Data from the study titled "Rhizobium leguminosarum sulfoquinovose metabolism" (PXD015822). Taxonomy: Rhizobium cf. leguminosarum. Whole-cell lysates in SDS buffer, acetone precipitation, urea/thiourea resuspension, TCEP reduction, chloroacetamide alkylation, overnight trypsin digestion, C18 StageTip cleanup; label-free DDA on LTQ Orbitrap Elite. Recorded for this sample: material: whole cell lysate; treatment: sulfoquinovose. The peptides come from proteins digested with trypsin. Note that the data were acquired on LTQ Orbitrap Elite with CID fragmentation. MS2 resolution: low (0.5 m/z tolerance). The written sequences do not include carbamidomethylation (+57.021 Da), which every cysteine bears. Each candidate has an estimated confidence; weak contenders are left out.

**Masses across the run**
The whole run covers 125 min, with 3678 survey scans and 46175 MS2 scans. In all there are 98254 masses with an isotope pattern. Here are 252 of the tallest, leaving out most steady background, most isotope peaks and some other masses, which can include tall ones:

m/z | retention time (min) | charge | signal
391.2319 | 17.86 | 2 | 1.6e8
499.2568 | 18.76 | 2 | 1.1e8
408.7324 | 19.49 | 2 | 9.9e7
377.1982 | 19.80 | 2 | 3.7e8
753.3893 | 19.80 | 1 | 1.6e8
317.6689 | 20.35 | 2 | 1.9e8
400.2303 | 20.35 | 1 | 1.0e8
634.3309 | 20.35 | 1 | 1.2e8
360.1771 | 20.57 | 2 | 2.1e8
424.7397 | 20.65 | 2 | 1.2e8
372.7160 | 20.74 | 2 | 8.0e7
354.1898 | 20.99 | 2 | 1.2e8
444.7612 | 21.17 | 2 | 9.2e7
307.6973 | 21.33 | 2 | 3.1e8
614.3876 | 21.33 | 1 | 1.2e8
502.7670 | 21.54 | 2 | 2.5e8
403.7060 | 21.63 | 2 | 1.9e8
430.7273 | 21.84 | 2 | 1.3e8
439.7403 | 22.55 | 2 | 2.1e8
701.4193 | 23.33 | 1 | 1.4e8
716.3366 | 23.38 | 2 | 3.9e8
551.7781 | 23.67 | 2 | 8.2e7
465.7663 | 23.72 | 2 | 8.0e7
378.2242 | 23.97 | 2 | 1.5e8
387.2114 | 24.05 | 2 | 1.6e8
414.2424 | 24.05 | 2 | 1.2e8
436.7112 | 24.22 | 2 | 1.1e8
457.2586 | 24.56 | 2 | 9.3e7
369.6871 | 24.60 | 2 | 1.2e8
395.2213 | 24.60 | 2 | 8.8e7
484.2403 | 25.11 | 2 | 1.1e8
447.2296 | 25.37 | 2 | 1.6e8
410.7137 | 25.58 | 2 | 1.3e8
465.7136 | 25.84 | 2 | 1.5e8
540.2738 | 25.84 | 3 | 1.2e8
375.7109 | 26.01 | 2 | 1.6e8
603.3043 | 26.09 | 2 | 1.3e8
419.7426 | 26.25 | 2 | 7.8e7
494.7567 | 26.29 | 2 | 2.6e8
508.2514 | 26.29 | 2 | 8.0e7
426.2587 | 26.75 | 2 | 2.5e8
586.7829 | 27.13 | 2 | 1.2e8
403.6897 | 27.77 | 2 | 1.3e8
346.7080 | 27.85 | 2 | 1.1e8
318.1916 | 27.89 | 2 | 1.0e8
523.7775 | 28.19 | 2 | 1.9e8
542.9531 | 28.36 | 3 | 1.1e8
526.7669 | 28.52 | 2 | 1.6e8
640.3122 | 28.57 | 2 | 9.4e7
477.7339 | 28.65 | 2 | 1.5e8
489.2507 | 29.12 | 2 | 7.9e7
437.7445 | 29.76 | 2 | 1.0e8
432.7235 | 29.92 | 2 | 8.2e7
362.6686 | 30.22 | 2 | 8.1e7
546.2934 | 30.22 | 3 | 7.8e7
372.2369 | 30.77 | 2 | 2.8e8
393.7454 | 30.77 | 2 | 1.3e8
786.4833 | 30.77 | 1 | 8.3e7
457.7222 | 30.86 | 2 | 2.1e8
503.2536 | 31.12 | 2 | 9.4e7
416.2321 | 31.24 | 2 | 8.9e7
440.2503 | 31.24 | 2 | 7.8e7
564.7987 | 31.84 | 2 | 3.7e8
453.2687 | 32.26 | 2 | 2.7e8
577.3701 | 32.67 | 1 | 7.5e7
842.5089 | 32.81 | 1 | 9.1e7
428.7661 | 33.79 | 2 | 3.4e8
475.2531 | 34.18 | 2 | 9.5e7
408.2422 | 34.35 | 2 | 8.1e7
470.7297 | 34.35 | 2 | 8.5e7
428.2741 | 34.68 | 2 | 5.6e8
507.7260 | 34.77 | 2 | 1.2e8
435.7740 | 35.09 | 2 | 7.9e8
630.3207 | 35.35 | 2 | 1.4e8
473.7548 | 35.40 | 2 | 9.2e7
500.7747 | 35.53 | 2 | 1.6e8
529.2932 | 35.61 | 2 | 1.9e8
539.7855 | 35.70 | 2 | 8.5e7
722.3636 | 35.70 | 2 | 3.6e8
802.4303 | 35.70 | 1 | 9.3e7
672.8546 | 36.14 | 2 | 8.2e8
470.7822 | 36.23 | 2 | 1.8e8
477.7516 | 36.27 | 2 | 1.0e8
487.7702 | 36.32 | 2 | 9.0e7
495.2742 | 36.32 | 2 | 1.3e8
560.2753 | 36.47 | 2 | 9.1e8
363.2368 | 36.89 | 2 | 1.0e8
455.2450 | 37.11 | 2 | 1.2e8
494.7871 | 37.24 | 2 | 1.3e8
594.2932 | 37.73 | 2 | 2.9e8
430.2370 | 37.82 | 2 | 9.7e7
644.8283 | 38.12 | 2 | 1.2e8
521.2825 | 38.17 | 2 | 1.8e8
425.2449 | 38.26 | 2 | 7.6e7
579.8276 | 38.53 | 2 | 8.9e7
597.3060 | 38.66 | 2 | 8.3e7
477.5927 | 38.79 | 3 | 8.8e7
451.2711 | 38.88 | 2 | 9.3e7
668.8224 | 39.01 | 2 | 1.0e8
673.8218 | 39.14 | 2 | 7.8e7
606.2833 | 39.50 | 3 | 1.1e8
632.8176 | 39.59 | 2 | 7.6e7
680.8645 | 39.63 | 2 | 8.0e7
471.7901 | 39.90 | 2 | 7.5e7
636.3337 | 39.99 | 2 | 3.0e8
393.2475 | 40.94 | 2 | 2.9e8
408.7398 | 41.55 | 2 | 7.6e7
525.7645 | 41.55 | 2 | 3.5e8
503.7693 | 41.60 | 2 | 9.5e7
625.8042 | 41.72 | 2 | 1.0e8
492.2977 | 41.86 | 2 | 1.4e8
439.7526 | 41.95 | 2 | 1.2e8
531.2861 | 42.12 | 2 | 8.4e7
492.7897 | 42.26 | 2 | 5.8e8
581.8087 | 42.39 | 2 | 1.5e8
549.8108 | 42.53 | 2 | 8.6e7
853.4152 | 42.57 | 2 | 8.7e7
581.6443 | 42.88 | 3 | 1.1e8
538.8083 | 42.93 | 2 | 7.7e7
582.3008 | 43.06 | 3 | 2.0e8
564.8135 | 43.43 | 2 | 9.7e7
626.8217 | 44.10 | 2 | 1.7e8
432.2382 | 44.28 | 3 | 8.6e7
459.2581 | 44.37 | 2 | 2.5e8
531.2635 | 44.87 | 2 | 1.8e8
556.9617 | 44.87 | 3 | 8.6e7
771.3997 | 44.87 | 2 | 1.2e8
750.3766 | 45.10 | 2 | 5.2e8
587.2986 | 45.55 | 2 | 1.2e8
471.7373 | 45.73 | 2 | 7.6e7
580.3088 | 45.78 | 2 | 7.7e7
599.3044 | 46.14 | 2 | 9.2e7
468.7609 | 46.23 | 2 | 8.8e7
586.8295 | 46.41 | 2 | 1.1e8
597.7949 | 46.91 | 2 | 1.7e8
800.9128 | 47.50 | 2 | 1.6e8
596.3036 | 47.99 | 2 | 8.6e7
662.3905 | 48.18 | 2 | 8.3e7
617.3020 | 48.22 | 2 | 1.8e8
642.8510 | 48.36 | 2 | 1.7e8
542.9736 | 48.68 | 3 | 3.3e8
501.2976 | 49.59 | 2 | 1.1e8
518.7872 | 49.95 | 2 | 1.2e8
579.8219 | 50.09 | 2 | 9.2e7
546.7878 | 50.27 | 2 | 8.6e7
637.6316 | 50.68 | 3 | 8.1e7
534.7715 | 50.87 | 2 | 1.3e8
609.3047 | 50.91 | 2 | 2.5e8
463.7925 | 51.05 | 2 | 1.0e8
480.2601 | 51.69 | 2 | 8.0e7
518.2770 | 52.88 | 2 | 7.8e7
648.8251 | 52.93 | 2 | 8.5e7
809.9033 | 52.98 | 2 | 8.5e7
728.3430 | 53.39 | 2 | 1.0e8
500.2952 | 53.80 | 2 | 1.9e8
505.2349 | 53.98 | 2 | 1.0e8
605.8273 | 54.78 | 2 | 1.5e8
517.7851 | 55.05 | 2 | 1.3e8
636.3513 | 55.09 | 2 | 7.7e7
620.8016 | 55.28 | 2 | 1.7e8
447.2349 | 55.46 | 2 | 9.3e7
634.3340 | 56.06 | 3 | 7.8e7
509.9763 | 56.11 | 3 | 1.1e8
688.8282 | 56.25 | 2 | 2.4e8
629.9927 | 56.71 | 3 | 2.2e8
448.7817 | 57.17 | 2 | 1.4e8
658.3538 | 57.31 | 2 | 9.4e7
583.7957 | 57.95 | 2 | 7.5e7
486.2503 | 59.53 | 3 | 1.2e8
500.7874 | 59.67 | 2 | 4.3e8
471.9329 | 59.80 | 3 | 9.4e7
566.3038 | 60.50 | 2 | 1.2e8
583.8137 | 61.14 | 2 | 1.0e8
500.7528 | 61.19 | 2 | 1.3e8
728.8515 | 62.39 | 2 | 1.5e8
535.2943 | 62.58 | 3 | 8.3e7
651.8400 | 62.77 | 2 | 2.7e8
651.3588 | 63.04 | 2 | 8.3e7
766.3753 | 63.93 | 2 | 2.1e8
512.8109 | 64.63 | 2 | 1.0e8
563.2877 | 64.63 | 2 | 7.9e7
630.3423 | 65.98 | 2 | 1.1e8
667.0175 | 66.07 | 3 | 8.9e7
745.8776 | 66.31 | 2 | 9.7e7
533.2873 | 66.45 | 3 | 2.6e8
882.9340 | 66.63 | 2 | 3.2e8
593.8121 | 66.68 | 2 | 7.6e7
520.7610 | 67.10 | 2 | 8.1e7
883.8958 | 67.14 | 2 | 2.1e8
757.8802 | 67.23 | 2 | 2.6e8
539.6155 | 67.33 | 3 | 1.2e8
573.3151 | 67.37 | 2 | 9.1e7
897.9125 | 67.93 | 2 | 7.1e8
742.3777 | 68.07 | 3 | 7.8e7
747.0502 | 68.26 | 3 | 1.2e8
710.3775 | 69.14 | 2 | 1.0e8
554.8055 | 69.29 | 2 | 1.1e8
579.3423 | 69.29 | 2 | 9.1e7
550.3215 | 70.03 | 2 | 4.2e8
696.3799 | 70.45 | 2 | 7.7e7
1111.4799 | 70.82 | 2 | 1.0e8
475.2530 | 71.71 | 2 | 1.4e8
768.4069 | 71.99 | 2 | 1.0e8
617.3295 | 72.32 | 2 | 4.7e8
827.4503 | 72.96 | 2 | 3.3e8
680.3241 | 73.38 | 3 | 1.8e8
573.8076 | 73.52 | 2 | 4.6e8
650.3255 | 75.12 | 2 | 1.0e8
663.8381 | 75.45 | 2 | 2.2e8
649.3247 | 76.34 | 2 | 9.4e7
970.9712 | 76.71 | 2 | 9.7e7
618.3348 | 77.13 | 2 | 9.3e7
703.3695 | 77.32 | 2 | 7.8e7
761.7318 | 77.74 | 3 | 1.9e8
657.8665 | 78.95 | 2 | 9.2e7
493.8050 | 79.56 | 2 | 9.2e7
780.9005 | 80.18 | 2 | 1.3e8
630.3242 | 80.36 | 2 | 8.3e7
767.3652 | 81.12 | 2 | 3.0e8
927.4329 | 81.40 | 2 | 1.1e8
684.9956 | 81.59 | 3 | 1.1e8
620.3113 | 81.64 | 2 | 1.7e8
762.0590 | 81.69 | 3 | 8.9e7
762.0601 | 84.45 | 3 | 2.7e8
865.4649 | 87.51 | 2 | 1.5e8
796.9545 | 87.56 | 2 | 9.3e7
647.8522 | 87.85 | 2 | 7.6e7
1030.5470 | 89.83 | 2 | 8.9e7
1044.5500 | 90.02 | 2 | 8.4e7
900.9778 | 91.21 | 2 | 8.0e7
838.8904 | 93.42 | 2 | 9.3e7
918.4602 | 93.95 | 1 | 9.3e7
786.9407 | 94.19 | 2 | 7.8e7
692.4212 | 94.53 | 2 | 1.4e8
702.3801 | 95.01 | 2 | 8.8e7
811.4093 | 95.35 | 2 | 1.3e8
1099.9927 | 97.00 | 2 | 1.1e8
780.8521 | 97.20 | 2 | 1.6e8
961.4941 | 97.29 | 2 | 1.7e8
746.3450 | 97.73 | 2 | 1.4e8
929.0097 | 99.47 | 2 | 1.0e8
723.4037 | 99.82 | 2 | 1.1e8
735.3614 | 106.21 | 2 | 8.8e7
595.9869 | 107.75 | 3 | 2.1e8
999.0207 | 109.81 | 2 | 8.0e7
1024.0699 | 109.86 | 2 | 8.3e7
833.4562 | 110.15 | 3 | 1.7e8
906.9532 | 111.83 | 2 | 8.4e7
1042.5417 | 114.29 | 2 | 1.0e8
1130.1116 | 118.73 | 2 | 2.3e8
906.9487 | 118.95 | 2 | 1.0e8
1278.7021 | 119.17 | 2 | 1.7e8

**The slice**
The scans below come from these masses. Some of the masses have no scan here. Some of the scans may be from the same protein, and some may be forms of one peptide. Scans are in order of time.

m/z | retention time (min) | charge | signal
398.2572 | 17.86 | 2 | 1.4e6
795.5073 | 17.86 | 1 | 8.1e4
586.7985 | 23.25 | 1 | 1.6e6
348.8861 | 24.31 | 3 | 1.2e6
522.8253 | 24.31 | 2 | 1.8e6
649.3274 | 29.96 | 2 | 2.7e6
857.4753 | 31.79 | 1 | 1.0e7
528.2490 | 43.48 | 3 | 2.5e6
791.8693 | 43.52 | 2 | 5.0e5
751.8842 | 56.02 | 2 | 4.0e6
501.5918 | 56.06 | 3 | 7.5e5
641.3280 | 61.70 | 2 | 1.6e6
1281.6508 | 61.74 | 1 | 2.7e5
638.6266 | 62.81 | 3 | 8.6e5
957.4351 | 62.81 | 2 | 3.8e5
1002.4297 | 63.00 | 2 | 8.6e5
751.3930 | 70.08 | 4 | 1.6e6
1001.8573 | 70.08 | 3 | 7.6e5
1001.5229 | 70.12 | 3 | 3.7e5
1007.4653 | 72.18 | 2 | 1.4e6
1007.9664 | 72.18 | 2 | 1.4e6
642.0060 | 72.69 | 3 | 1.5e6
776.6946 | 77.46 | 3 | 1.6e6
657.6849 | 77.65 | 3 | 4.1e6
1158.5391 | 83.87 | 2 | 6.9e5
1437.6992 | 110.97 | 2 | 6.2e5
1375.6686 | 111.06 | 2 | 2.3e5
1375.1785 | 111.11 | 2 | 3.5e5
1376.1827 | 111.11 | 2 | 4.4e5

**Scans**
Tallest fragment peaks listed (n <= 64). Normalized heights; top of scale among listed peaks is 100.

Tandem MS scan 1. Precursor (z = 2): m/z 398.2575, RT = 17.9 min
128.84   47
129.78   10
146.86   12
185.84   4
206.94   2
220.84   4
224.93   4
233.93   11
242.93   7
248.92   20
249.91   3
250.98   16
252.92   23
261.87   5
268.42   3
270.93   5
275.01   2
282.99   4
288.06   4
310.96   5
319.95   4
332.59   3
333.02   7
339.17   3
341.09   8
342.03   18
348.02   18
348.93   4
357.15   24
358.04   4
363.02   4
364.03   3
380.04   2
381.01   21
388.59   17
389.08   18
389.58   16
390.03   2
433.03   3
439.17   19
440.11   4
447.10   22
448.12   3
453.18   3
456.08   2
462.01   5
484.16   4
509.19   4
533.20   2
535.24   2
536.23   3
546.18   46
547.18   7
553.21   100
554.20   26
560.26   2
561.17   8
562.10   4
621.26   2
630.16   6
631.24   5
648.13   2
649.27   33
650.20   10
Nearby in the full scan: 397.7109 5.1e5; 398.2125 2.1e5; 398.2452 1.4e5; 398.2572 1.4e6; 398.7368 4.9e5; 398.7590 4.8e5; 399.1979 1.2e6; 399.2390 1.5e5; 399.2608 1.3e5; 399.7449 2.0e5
Assignment: GGKPVPLK, 0.85
Assigned peaks: y5 553.21 | y1-H2O 128.84 | b7 649.27 | y5 iso1 554.20 | y3 357.15 | b5 439.17 | parent-H2O 2+ 389.08 | y1 146.86 | b7 iso1 650.20 | b3 242.93 | b5 iso1 440.11 | b3-H2O 224.93 | y3 iso1 358.04

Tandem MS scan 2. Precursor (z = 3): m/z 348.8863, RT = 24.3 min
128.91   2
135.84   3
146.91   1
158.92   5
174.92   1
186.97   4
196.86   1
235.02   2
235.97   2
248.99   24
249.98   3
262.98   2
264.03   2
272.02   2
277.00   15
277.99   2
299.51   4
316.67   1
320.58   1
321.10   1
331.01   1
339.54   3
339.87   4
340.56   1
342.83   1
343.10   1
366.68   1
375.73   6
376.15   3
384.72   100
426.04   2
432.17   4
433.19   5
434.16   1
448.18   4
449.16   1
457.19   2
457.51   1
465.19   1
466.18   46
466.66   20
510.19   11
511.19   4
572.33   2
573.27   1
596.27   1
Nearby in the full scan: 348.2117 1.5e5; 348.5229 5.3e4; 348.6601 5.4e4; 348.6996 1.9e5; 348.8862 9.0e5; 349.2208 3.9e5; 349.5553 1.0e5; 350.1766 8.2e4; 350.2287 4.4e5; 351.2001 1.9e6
Assignment: IYPVTKPVK, 0.85
Assigned peaks: y7 2+ 384.72 | y8 2+ 466.18 | a2 248.99 | b2 277.00 | y5 572.33

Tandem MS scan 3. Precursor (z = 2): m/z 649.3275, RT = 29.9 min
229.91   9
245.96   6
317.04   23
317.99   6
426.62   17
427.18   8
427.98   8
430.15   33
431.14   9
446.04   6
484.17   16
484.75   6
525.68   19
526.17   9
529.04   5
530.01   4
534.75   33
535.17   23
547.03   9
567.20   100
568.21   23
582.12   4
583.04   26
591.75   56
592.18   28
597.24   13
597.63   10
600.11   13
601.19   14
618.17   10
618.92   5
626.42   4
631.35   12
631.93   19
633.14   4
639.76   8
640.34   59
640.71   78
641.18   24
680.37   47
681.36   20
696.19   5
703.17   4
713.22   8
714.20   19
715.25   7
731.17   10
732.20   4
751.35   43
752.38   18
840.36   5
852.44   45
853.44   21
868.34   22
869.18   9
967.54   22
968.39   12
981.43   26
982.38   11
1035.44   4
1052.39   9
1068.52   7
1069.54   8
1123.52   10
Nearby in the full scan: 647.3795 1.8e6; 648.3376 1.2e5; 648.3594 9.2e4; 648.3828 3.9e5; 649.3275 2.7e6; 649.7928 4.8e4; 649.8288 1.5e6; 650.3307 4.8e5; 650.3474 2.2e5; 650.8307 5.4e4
Assignment: DNTDTAIHIAAR, 0.99
Assigned peaks: y5 567.20 | parent-H2O 2+ 640.71 | y11 2+ 591.75 | y6 680.37 | y8 852.44 | y7 751.35 | y4 430.15 | y10 2+ 534.75 | b9 981.43 | y5 iso1 568.21 | y3 317.04 | b8 868.34 | y9 967.54 | y8 iso1 853.44 | y6 iso1 681.36 | b7-NH3 714.20 | y7 iso1 752.38 | y9 2+ 484.17 | b6-NH3 601.19 | b6-H2O 600.11 | y9 iso1 968.39 | b9 iso1 982.38 | b6 618.17 | b11 1123.52 | b7 731.17 | y4 iso1 431.14 | b5 547.03 | b10 1052.39 | b8 iso1 869.18 | b2 229.91 | b7-H2O 713.22 | b7-NH3 iso1 715.25 | y10 1068.52 | y2 245.96 | b4 446.04 | b5-H2O 529.04 | a8 840.36 | b7 iso1 732.20 | a7 703.17 | b10-NH3 1035.44

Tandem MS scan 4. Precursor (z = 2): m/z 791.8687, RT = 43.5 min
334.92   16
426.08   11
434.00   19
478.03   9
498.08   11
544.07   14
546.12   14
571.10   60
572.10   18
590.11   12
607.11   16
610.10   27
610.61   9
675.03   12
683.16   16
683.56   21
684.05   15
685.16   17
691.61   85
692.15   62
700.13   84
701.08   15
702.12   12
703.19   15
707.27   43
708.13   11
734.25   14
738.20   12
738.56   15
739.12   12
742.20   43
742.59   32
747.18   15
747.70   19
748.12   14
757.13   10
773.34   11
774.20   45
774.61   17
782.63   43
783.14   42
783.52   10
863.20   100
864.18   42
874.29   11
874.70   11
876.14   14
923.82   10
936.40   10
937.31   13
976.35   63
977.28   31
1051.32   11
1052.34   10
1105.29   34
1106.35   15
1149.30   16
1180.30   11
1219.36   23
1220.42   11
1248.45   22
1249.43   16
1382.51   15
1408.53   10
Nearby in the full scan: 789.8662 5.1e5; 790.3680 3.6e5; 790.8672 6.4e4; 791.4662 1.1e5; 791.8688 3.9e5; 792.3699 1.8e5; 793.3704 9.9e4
Assignment: VTYNELYEHVCR, 0.99
Assigned peaks: y6 863.20 | y10 2+ 691.61 | y5 700.13 | y7 976.35 | y4 571.10 | parent-H2O 2+ 782.63 | y11 2+ 742.20 | y6 iso1 864.18 | y8 1105.29 | y7 iso1 977.28 | y9 2+ 610.10 | y9 1219.36 | b10 1248.45 | y3 434.00 | y4 iso1 572.10 | y2 334.92 | b9 1149.30 | b10 iso1 1249.43 | y5-NH3 683.16 | b5 607.11 | y8 iso1 1106.35 | y10 1382.51 | y5 iso1 701.08 | b6-NH3 703.19 | b5-NH3 590.11 | y9 iso1 1220.42 | b11 1408.53 | b4 478.03

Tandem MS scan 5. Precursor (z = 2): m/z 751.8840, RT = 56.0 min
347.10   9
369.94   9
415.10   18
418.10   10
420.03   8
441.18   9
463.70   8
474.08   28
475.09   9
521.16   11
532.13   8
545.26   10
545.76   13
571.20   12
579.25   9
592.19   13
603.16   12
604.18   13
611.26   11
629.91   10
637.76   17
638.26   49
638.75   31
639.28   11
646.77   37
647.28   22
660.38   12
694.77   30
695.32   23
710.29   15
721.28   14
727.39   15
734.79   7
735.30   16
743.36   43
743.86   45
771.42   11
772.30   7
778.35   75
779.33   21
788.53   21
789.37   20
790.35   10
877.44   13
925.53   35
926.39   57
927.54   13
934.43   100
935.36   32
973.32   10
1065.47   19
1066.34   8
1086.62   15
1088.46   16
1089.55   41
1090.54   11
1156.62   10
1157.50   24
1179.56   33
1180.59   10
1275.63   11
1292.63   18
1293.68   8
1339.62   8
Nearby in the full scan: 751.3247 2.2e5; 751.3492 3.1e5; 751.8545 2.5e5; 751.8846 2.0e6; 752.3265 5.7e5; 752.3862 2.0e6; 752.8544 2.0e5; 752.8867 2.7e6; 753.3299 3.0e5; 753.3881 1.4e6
Assignment: DLWYHQEIATVK, 0.99
Assigned peaks: y10 2+ 638.26 | parent-NH3 2+ 743.86 | y8 925.53 | y11 2+ 694.77 | y7 788.53 | b3 415.10 | y9 1088.46 | y6 660.38 | y7-NH3 771.42 | b9 1156.62 | y4 418.10 | y3 347.10 | b11-NH3 1339.62

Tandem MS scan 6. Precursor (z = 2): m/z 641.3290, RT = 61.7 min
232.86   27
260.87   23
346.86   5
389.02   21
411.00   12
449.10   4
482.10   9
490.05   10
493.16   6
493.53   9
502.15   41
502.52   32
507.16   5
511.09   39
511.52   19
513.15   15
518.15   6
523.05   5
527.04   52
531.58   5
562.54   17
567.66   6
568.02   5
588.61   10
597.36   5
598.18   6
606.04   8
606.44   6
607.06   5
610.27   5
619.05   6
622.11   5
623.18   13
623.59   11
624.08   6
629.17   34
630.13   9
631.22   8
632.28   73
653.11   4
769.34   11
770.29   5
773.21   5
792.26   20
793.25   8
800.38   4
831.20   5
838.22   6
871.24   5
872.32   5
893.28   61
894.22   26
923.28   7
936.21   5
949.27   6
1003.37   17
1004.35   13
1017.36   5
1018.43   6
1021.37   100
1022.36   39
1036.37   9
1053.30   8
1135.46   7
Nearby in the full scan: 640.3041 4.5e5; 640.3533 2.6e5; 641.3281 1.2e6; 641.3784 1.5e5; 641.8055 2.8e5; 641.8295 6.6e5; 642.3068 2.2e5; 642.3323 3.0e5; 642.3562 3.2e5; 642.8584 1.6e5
Assignment: FIQTYFATYK, 0.99
Assigned peaks: y8 1021.37 | parent-H2O 2+ 632.28 | y7 893.28 | y8-H2O 2+ 502.15 | y8 2+ 511.09 | y8 iso1 1022.36 | y5 629.17 | a2 232.86 | y7 iso1 894.22 | b2 260.87 | b3 389.02 | y6 792.26 | y8-H2O 1003.37 | y3 411.00 | b4 490.05 | y4 482.10 | y5 iso1 630.13 | y6 iso1 793.25 | b9 1135.46 | y9 2+ 567.66 | b7 871.24 | b5 653.11 | b6 800.38

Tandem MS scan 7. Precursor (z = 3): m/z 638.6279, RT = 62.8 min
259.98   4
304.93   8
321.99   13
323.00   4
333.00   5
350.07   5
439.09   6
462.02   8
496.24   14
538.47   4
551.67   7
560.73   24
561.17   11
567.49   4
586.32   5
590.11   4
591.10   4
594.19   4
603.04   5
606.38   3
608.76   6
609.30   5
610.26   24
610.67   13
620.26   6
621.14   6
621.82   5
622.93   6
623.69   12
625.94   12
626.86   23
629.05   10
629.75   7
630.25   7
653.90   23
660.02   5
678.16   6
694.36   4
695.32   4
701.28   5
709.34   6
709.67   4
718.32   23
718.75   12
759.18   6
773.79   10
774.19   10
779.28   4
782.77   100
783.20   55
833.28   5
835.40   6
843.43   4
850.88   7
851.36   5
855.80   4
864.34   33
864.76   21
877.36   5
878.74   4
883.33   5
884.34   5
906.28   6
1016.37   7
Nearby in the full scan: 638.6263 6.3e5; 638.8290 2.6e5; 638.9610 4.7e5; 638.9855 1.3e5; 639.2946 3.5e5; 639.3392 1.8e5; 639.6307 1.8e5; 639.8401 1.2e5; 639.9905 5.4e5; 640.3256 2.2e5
Assignment: WYEESVENPDKFWGK, 0.99
Assigned peaks: y13 2+ 782.77 | y14 2+ 864.34 | y10 2+ 610.26 | y9 2+ 560.73 | y11 2+ 653.90 | y12 2+ 718.32 | y8 2+ 496.24 | y13-H2O 2+ 773.79 | b2 350.07 | y7 877.36 | b5 695.32

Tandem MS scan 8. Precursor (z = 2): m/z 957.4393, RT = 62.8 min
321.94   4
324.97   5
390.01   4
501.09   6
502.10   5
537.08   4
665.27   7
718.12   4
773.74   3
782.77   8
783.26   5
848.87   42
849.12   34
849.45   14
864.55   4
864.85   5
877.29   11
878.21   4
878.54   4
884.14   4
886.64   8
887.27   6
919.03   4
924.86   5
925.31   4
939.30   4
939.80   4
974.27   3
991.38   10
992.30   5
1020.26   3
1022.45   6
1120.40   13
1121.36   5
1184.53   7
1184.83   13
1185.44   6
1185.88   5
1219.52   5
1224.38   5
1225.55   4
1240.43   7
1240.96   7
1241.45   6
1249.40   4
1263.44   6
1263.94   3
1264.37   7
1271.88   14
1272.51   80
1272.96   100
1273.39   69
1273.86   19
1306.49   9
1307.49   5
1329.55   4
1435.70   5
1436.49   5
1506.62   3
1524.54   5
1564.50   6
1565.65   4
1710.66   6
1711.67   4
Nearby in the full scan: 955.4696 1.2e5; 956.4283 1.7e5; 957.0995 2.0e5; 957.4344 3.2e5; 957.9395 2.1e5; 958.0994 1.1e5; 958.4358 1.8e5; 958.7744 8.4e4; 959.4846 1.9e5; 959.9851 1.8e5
Assignment: WYEESVENPDKFWGK, 0.90
Assigned peaks: y9 1120.40 | y7 877.29 | y8 991.38 | y11 1306.49 | y13 2+ 782.77 | y5 665.27 | y9 iso1 1121.36 | b12 1524.54 | y12 1435.70 | y11 iso1 1307.49 | y10 1219.52 | y8 iso1 992.30 | y3 390.01 | b10 1249.40 | y4 537.08 | y7 iso1 878.21 | b8-NH3 1020.26 | b12-H2O 1506.62 | y8-NH3 974.27

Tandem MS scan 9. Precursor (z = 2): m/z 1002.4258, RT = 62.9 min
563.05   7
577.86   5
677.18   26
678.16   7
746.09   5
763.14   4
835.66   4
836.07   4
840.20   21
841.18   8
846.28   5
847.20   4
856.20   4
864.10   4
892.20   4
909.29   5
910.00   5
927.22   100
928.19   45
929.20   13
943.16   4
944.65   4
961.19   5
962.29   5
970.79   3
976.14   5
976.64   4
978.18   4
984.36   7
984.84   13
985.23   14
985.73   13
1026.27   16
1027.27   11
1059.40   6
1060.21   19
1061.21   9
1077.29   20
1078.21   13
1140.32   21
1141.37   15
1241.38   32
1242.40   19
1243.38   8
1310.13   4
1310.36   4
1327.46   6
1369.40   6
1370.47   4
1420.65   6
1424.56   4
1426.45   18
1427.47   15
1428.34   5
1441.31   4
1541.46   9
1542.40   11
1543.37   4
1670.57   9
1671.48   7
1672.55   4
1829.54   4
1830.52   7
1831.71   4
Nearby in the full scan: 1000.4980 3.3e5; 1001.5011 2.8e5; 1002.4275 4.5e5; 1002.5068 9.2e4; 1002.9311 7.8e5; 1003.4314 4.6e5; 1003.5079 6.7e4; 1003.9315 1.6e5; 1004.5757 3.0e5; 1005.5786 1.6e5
Assignment: WFEDGQTNVSYNCIDR, 0.99
Assigned peaks: y7 927.22 | y7 iso1 928.19 | y10 1241.38 | y5 677.18 | y6 840.20 | y9 1140.32 | b9 1077.29 | y10 iso1 1242.40 | b9-NH3 1060.21 | y12 1426.45 | y8 1026.27 | y12 iso1 1427.47 | y9 iso1 1141.37 | b9 iso1 1078.21 | y8 iso1 1027.27 | y14 1670.57 | b9-NH3 iso1 1061.21 | y13 1541.46 | y6 iso1 841.18 | y5 iso1 678.16 | y14 iso1 1671.48 | y4 563.05 | y11 1369.40 | b11 1327.46 | b9-H2O 1059.40 | b6-NH3 746.09 | b8-NH3 961.19 | b7-H2O 846.28 | b15 1829.54 | b6 763.14 | y14 2+ 835.66 | b8 978.18 | b12 1441.31 | b12-NH3 1424.56 | y11 iso1 1370.47 | b11-NH3 1310.36 | b7 864.10

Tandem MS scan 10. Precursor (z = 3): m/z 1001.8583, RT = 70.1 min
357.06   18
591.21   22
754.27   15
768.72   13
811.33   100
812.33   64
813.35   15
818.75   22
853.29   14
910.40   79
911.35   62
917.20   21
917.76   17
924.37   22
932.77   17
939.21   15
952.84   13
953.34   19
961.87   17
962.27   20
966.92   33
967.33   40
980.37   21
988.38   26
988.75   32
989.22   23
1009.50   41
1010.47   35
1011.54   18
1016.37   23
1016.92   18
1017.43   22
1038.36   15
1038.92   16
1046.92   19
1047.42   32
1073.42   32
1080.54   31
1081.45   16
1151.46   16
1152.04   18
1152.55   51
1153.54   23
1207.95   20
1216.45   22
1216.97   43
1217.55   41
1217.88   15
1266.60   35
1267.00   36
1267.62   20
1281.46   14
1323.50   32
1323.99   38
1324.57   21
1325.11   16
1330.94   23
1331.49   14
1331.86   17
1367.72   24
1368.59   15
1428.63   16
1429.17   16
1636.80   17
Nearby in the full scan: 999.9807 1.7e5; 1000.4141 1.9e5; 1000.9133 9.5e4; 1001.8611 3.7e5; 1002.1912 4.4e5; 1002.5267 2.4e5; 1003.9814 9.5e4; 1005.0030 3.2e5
Assignment: LGTAEVESALVSHN(deam)QVSEAAVVGYPHPIK, 0.50 or LGTAEVESALVSHNQVSEAAVVGYPHPIK selected as M+1, 0.30 or LGTAEVESALVSHNQ(deam)VSEAAVVGYPHPIK, 0.10
Deamidation and a 13C precursor both add about 1 Da.
Assigned peaks, assuming the first: y7 811.33 | y8 910.40 | y7 iso1 812.33 | y22 2+ 1152.55 | y23 2+ 1216.97 | y9 1009.50 | y18 2+ 967.33 | b26 2+ 1323.99 | y24 2+ 1267.00 | b21 2+ 1047.42 | y20 2+ 1073.42 | y10 1080.54 | y13 1367.72 | y25 2+ 1330.94 | y17 2+ 924.37 | y5 591.21 | b16 2+ 818.75 | b19 2+ 962.27 | y3 357.06 | y19 2+ 1016.92 | b16 1636.80 | b21-NH3 2+ or b21-H2O 2+ 1038.92 | b28 2+ 1429.17 | y11 1151.46 | y10 iso1 1081.45 | y6 754.27 | y13 iso1 1368.59

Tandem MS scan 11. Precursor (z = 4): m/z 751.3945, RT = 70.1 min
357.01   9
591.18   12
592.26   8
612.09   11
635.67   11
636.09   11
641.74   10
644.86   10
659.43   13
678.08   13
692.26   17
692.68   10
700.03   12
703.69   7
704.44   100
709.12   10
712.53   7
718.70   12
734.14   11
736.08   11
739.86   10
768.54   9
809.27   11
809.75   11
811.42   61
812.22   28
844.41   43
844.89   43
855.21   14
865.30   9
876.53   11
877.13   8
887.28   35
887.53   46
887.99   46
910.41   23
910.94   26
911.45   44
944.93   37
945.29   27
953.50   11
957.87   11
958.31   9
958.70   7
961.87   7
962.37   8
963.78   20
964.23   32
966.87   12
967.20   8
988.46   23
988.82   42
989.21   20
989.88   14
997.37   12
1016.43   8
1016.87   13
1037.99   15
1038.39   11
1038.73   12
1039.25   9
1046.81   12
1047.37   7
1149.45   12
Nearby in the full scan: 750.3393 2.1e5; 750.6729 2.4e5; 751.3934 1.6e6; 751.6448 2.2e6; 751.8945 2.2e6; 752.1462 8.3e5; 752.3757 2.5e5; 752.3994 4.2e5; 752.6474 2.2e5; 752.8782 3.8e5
Assignment: LGTAEVESALVSHNQVSEAAVVGYPHPIK, 0.99
Assigned peaks: y7 811.42 | y25 3+ 887.53 | y26 3+ 911.45 | y24 3+ 844.89 | y27 3+ 944.93 | y28 3+ 964.23 | y8 910.41 | y16 2+ 855.21 | y19 2+ 1016.87 | y18 2+ 966.87 | y5 591.18 | b20 2+ 997.37 | y14 2+ 734.14 | b19 2+ 962.37 | b21 2+ 1047.37

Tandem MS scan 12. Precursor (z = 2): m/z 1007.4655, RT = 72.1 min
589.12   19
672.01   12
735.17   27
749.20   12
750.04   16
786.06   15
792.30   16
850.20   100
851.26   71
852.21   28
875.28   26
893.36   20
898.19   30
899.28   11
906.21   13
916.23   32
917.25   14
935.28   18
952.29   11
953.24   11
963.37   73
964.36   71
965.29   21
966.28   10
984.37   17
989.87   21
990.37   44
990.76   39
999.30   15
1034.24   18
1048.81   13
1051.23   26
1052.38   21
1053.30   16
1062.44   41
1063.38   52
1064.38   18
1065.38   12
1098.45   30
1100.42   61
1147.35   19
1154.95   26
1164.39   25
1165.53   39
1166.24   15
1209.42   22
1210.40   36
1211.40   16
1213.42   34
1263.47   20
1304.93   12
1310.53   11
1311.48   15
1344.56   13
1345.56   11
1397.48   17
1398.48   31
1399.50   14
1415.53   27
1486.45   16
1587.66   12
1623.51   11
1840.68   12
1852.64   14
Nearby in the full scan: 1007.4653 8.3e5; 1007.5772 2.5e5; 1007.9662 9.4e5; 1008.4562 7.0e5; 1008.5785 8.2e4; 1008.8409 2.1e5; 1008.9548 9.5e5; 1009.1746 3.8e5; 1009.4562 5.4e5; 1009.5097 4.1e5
Assignment: IVDCESTFVITCDEGLR, 0.99
Assigned peaks: y7 850.20 | y8 963.37 | y9 1062.44 | b9 1051.23 | b10 1164.39 | y10 1209.42 | b9 iso1 1052.38 | y5 589.12 | y12 1397.48 | y6 749.20 | y11 1310.53 | b8 952.29

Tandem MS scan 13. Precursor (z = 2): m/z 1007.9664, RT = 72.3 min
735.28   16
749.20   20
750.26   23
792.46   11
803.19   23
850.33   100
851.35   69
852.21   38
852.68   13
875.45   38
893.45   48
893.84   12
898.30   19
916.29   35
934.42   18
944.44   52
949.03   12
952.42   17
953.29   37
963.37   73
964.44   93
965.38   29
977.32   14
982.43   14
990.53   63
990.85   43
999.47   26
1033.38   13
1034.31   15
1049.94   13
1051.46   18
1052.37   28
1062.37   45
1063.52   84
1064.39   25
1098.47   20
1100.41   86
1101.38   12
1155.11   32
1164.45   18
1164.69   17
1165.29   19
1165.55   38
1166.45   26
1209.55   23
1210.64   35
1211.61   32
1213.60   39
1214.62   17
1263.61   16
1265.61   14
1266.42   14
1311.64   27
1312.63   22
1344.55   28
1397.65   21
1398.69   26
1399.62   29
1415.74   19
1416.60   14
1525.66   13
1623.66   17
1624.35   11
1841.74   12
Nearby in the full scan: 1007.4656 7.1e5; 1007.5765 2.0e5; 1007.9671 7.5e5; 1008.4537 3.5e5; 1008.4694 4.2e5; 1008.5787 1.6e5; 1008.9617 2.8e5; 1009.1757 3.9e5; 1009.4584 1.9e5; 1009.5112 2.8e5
Assignment: IVDCESTFVITCDEGLR selected as M+1, 0.90
Assigned peaks: y7 850.33 | y8 963.37 | y7 iso1 851.35 | y9 1062.37 | y10 1209.55 | y12 1397.65 | y6 749.20 | b10 1164.45 | b9 1051.46 | b8-H2O 934.42 | b8 952.42 | b11 1265.61 | b9-H2O 1033.38

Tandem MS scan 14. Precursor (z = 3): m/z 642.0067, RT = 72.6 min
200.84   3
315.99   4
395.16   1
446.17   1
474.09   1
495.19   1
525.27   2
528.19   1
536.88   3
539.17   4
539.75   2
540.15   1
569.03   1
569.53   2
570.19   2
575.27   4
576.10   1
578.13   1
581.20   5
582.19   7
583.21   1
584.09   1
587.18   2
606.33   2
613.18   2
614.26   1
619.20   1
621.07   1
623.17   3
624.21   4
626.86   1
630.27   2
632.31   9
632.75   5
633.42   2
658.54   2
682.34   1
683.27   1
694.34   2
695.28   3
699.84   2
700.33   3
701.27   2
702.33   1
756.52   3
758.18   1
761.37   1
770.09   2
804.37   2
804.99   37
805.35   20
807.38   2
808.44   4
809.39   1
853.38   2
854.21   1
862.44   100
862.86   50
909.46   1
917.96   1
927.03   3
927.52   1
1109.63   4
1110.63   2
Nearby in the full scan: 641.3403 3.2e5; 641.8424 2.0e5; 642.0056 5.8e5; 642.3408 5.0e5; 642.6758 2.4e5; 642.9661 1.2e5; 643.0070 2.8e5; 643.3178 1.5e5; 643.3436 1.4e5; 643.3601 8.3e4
Assignment: AEDPLFILYTSGSTGKPK, 0.80 or AEDPLFLLYTSGSTGKPK, 0.10
I/L variants: identical fragment masses.
Assigned peaks, assuming the first: y16 2+ 862.86 | y15 2+ 804.99 | b10 2+ 582.19 | b3 315.99 | b2 200.84 | y14 2+ 756.52 | y17 2+ 927.03 | y13 2+ 699.84

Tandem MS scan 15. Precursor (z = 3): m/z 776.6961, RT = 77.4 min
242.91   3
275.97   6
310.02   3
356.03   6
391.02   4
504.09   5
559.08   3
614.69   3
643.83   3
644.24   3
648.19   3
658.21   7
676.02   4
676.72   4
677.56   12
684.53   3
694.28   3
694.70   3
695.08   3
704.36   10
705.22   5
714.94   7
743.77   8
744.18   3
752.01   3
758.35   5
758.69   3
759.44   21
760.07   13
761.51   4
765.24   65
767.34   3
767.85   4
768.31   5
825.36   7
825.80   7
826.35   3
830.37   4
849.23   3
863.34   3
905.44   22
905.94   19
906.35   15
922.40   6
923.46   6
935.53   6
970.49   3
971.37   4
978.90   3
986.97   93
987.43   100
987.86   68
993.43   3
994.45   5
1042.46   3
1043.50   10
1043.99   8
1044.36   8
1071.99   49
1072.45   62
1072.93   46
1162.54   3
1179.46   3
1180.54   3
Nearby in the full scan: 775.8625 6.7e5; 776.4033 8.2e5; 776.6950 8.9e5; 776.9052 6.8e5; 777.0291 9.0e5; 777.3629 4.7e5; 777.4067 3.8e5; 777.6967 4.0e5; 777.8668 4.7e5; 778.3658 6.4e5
Assignment: GQGIYCYVTLMAGHEGSDTLR, 0.99
Assigned peaks: y17 2+ 987.43 | y19 2+ 1072.45 | y16 2+ 905.44 | y7-H2O 759.44 | y18 2+ 1043.50 | y9 971.37 | b18 2+ 970.49 | y6 648.19

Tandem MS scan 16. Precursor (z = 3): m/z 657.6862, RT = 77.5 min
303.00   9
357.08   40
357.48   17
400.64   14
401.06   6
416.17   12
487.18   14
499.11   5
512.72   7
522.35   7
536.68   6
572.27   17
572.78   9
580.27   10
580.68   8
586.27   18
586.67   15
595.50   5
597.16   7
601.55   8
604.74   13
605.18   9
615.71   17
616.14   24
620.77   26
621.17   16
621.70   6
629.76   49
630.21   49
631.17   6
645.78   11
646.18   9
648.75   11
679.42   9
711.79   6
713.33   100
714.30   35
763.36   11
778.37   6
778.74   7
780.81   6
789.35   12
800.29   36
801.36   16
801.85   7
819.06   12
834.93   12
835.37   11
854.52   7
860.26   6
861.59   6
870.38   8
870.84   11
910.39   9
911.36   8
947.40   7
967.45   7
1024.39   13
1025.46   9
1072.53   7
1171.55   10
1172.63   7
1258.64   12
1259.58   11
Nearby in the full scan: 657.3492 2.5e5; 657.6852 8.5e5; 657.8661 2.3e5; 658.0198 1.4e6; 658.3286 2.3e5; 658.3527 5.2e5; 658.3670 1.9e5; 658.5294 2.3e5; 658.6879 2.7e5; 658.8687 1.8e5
Assignment: IGAVHSVVFGGFSPEALAGR, 0.99
Assigned peaks: y7 713.33 | b13 2+ 630.21 | y7 2+ 357.08 | y8 800.29 | y7 iso1 714.30 | b13-H2O 2+ 620.77 | y6 616.14 | b12 2+ 586.27 | y8 iso1 801.36 | y8 2+ 400.64 | y5 487.18 | y12 2+ 604.74 | b11 1024.39 | b17 2+ 834.93 | b13 1258.64 | y4 416.17 | b18 2+ 870.84 | b8 763.36 | b13 iso1 1259.58 | b12 1171.55 | y3 303.00 | b7-H2O or y13-NH3 2+ 646.18 | b11 iso1 1025.46 | b9 910.39 | b11 2+ 512.72 | y11-H2O 2+ 522.35 | y9 947.40 | b10 967.45 | b12 iso1 1172.63 | b16 2+ 778.37

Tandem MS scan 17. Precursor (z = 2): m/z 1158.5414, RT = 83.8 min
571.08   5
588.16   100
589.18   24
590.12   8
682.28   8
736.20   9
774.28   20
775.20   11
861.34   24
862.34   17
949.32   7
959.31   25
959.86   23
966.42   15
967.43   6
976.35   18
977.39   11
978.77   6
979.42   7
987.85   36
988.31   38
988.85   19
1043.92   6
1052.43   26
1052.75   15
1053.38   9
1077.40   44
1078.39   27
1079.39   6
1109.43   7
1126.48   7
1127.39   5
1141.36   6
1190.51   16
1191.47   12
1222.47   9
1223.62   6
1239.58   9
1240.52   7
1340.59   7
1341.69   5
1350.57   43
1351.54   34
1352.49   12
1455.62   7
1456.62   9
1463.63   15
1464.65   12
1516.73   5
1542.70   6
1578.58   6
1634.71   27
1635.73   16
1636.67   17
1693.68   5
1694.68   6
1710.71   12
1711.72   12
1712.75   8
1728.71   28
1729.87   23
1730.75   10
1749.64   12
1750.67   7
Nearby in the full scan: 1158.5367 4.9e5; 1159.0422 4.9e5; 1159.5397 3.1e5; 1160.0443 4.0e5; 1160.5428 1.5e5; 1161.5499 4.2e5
Assignment: VLEGPADGNLCITDSWPGQMR, 0.99
Assigned peaks: y5 588.16 | y9 1077.40 | y11 1350.57 | y18 2+ 988.31 | y11 iso1 1351.54 | b16 1728.71 | y9 iso1 1078.39 | y14 1634.71 | y19 2+ 1052.43 | y7 861.34 | y5 iso1 589.18 | b16 iso1 1729.87 | y17 2+ 959.86 | y6 774.28 | y8 976.35 | y7 iso1 862.34 | y14 iso1 1635.73 | y10 1190.51 | y12 1463.63 | b10 966.42 | b16-H2O 1710.71 | y12 iso1 1464.65 | y10 iso1 1191.47 | y15 1749.64 | y8 iso1 977.39 | y6 iso1 775.20 | b12-NH3 1222.47 | b12 1239.58 | b7 682.28 | b12 iso1 1240.52 | b13 1340.59 | y15 iso1 1750.67 | b11-NH3 1109.43 | b11 1126.48 | b10-NH3 949.32 | b14 1455.62 | b12-NH3 iso1 1223.62 | b10 iso1 967.43 | b15 1542.70 | b13 iso1 1341.69 | b11 iso1 1127.39

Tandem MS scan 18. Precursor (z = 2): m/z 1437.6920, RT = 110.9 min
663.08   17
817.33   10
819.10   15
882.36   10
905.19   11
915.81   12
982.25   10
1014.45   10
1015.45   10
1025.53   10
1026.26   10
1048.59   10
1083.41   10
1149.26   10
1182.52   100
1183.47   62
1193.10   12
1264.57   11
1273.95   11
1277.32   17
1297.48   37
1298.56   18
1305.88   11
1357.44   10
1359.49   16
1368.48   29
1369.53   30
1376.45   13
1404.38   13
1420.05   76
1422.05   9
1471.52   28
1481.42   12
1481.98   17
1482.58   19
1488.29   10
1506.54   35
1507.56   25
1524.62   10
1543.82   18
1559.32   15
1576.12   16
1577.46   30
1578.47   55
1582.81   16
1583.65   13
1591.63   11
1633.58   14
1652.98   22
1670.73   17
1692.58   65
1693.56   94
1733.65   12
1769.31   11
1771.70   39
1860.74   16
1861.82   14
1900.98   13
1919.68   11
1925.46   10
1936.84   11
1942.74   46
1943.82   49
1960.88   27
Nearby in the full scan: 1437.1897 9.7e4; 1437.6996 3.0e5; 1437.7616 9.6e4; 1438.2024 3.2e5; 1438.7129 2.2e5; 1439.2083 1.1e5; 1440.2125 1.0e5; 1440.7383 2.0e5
Assignment: IAEDDFGALGDTSTLADPAVVDDLIANR, 0.90
Assigned peaks: y11 1182.52 | b17 1692.58 | y11 iso1 1183.47 | y19 iso1 1943.82 | y19 1942.74 | b18-H2O 1771.70 | y12 1297.48 | b15 1506.54 | y13 iso1 1369.53 | b16 1577.46 | y13 1368.48 | b15 iso1 1507.56 | y12 iso1 1298.56 | a6 663.08 | b19 1860.74 | y15 1582.81 | b8 819.10 | b19 iso1 1861.82 | y15 iso1 1583.65 | y9 1014.45

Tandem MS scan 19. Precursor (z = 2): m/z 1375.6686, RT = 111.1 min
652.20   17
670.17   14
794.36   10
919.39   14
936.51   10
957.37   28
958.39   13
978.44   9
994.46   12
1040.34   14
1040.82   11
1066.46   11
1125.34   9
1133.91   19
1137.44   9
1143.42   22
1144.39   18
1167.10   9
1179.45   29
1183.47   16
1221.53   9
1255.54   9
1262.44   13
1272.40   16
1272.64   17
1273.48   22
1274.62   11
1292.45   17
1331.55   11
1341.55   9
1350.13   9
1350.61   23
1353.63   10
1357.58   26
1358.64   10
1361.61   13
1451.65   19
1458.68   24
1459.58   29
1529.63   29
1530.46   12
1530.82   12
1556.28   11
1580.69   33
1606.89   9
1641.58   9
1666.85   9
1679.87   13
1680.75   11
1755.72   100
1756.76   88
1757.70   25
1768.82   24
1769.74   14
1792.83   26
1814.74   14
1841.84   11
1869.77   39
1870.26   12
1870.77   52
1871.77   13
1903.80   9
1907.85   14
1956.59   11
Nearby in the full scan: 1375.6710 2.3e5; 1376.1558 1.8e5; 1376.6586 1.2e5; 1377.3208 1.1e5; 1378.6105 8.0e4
Assignment: LLGTVGEPIN(deam)PEAWEWYYNVVGDK, 0.50 or LLGTVGEPINPEAWEWYYN(deam)VVGDK, 0.30
Same sequence; the site is what is uncertain.
Assigned peaks, assuming the first: y14 1755.72 | y14 iso1 1756.76 | y15 1870.77 | y12 1529.63 | y8 957.37 | y11 1458.68 | y9 1143.42 | y19 2+ 1133.91 | y9 iso1 1144.39 | y10 1272.64 | b13 1292.45 | b7-H2O 652.20 | y20 2+ 1183.47 | b7 670.17 | y22 2+ 1262.44 | y8 iso1 958.39 | y15 iso1 1871.77 | y12 iso1 1530.46 | y17 2+ 1040.82 | y7 794.36 | b12 1221.53 | b10-NH3 978.44

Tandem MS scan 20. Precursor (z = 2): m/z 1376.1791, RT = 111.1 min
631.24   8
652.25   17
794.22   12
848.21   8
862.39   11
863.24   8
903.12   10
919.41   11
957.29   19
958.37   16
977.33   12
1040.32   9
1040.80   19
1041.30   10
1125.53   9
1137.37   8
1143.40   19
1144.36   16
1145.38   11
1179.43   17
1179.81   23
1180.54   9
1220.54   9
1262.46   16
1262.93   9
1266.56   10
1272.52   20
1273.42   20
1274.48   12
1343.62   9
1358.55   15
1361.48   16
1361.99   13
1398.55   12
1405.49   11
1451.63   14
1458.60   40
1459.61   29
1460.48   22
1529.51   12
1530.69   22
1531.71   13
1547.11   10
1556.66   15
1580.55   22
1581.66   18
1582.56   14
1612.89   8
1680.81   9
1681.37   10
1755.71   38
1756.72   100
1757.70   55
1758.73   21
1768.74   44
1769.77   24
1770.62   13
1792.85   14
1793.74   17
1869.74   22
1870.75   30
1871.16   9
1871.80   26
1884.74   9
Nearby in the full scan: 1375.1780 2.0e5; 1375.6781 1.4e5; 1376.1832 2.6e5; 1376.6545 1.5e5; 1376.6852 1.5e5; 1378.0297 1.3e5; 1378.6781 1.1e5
Assignment: LLGTVGEPINPEAWEWYYNVVGDK selected as M+2, 0.90
Assigned peaks: y11 1458.60 | y14 1755.71 | y15 iso1 1870.75 | y11 iso1 1459.61 | y15 1869.74 | y10 1272.52 | y8 957.29 | y9 1143.40 | b16 iso1 1793.74 | b7-H2O 652.25 | y9 iso1 1144.36 | b16 1792.85 | y12 1529.51 | y7 794.22 | b9-H2O 862.39 | b12 1220.54 | y6 631.24

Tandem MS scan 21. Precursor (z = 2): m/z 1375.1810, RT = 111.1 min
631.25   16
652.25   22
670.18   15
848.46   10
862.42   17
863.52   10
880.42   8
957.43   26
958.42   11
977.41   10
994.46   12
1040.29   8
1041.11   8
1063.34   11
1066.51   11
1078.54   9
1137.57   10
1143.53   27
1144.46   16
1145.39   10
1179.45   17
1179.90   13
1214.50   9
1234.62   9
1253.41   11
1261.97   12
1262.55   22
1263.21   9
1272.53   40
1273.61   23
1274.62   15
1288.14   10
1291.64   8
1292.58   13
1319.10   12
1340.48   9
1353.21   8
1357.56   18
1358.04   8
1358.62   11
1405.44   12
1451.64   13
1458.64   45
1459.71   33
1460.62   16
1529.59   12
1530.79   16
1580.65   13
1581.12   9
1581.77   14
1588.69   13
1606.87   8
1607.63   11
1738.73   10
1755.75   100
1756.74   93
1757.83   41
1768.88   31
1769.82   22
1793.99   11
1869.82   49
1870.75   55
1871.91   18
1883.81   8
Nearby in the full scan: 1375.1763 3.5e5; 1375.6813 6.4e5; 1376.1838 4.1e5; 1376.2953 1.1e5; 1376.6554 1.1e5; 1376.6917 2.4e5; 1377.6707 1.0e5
Assignment: LLGTVGEPINPEAWEWYYNVVGDK, 0.90
Assigned peaks: y14 1755.75 | y14 iso1 1756.74 | y15 iso1 1870.75 | y15 1869.82 | y11 1458.64 | y10 1272.53 | y11 iso1 1459.71 | y9 1143.53 | y8 957.43 | b7-H2O 652.25 | b9-H2O 862.42 | y6 631.25 | y9 iso1 1144.46 | b15-H2O 1588.69 | b10 994.46 | y12 1529.59 | y22 2+ 1261.97 | y8 iso1 958.42 | y14-NH3 1738.73 | b10-NH3 977.41 | b9-H2O iso1 863.52 | b15 1606.87 | b9 880.42 | b13 1291.64

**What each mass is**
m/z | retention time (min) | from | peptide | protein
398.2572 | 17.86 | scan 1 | GGKPVPLK | acs
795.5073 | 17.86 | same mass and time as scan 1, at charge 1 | GGKPVPLK | acs
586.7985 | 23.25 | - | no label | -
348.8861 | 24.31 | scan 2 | IYPVTKPVK | acs
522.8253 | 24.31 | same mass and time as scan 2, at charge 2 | IYPVTKPVK | acs
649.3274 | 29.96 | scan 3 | DNTDTAIHIAAR | acs
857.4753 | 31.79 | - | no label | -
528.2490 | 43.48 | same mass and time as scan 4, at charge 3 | VTYNELYEHVCR | acs
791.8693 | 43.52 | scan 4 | VTYNELYEHVCR | acs
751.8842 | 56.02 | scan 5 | DLWYHQEIATVK | acs
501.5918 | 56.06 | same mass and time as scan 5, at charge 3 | DLWYHQEIATVK | acs
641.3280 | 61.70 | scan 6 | FIQTYFATYK | acs
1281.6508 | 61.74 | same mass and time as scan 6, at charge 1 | FIQTYFATYK | acs
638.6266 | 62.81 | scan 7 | WYEESVENPDKFWGK | acs
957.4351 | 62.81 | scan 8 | WYEESVENPDKFWGK | acs
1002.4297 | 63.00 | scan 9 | WFEDGQTNVSYNCIDR | acs
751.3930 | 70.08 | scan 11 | LGTAEVESALVSHNQVSEAAVVGYPHPIK | acs
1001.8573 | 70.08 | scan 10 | LGTAEVESALVSHN(deam)QVSEAAVVGYPHPIK (uncertain) | acs
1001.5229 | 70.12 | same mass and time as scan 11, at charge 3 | LGTAEVESALVSHNQVSEAAVVGYPHPIK | acs
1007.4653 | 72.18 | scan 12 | IVDCESTFVITCDEGLR | acs
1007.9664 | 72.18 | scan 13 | IVDCESTFVITCDEGLR selected as M+1 | acs
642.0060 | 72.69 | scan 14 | AEDPLFILYTSGSTGKPK (I or L uncertain) | acs
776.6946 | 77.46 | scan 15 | GQGIYCYVTLMAGHEGSDTLR | acs
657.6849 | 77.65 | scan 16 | IGAVHSVVFGGFSPEALAGR | acs
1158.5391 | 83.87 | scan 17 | VLEGPADGNLCITDSWPGQMR | acs
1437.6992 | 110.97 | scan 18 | IAEDDFGALGDTSTLADPAVVDDLIANR | acs
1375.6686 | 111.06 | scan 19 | LLGTVGEPIN(deam)PEAWEWYYNVVGDK (only a guess) | acs, if the peptide is right
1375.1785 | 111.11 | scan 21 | LLGTVGEPINPEAWEWYYNVVGDK | acs
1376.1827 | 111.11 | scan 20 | LLGTVGEPINPEAWEWYYNVVGDK selected as M+2 | acs

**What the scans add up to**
- Scans 1, 2, 3, 4, 5, 6, 7, 8, 9, 10, 11, 12, 13, 14, 15, 16, 17, 18, 20 and 21: 16 peptides of Acetyl-coenzyme A synthetase (acs, A0A7Y2W4K2, Rhizobium laguerreae). These scans cover residues 5-13, 26-40, 67-82, 106-117, 153-209, 234-245, 255-272, 382-405, 455-475, 484-493, 527-576 and 618-645 of its 651 residues. Scan 19 may belong here too.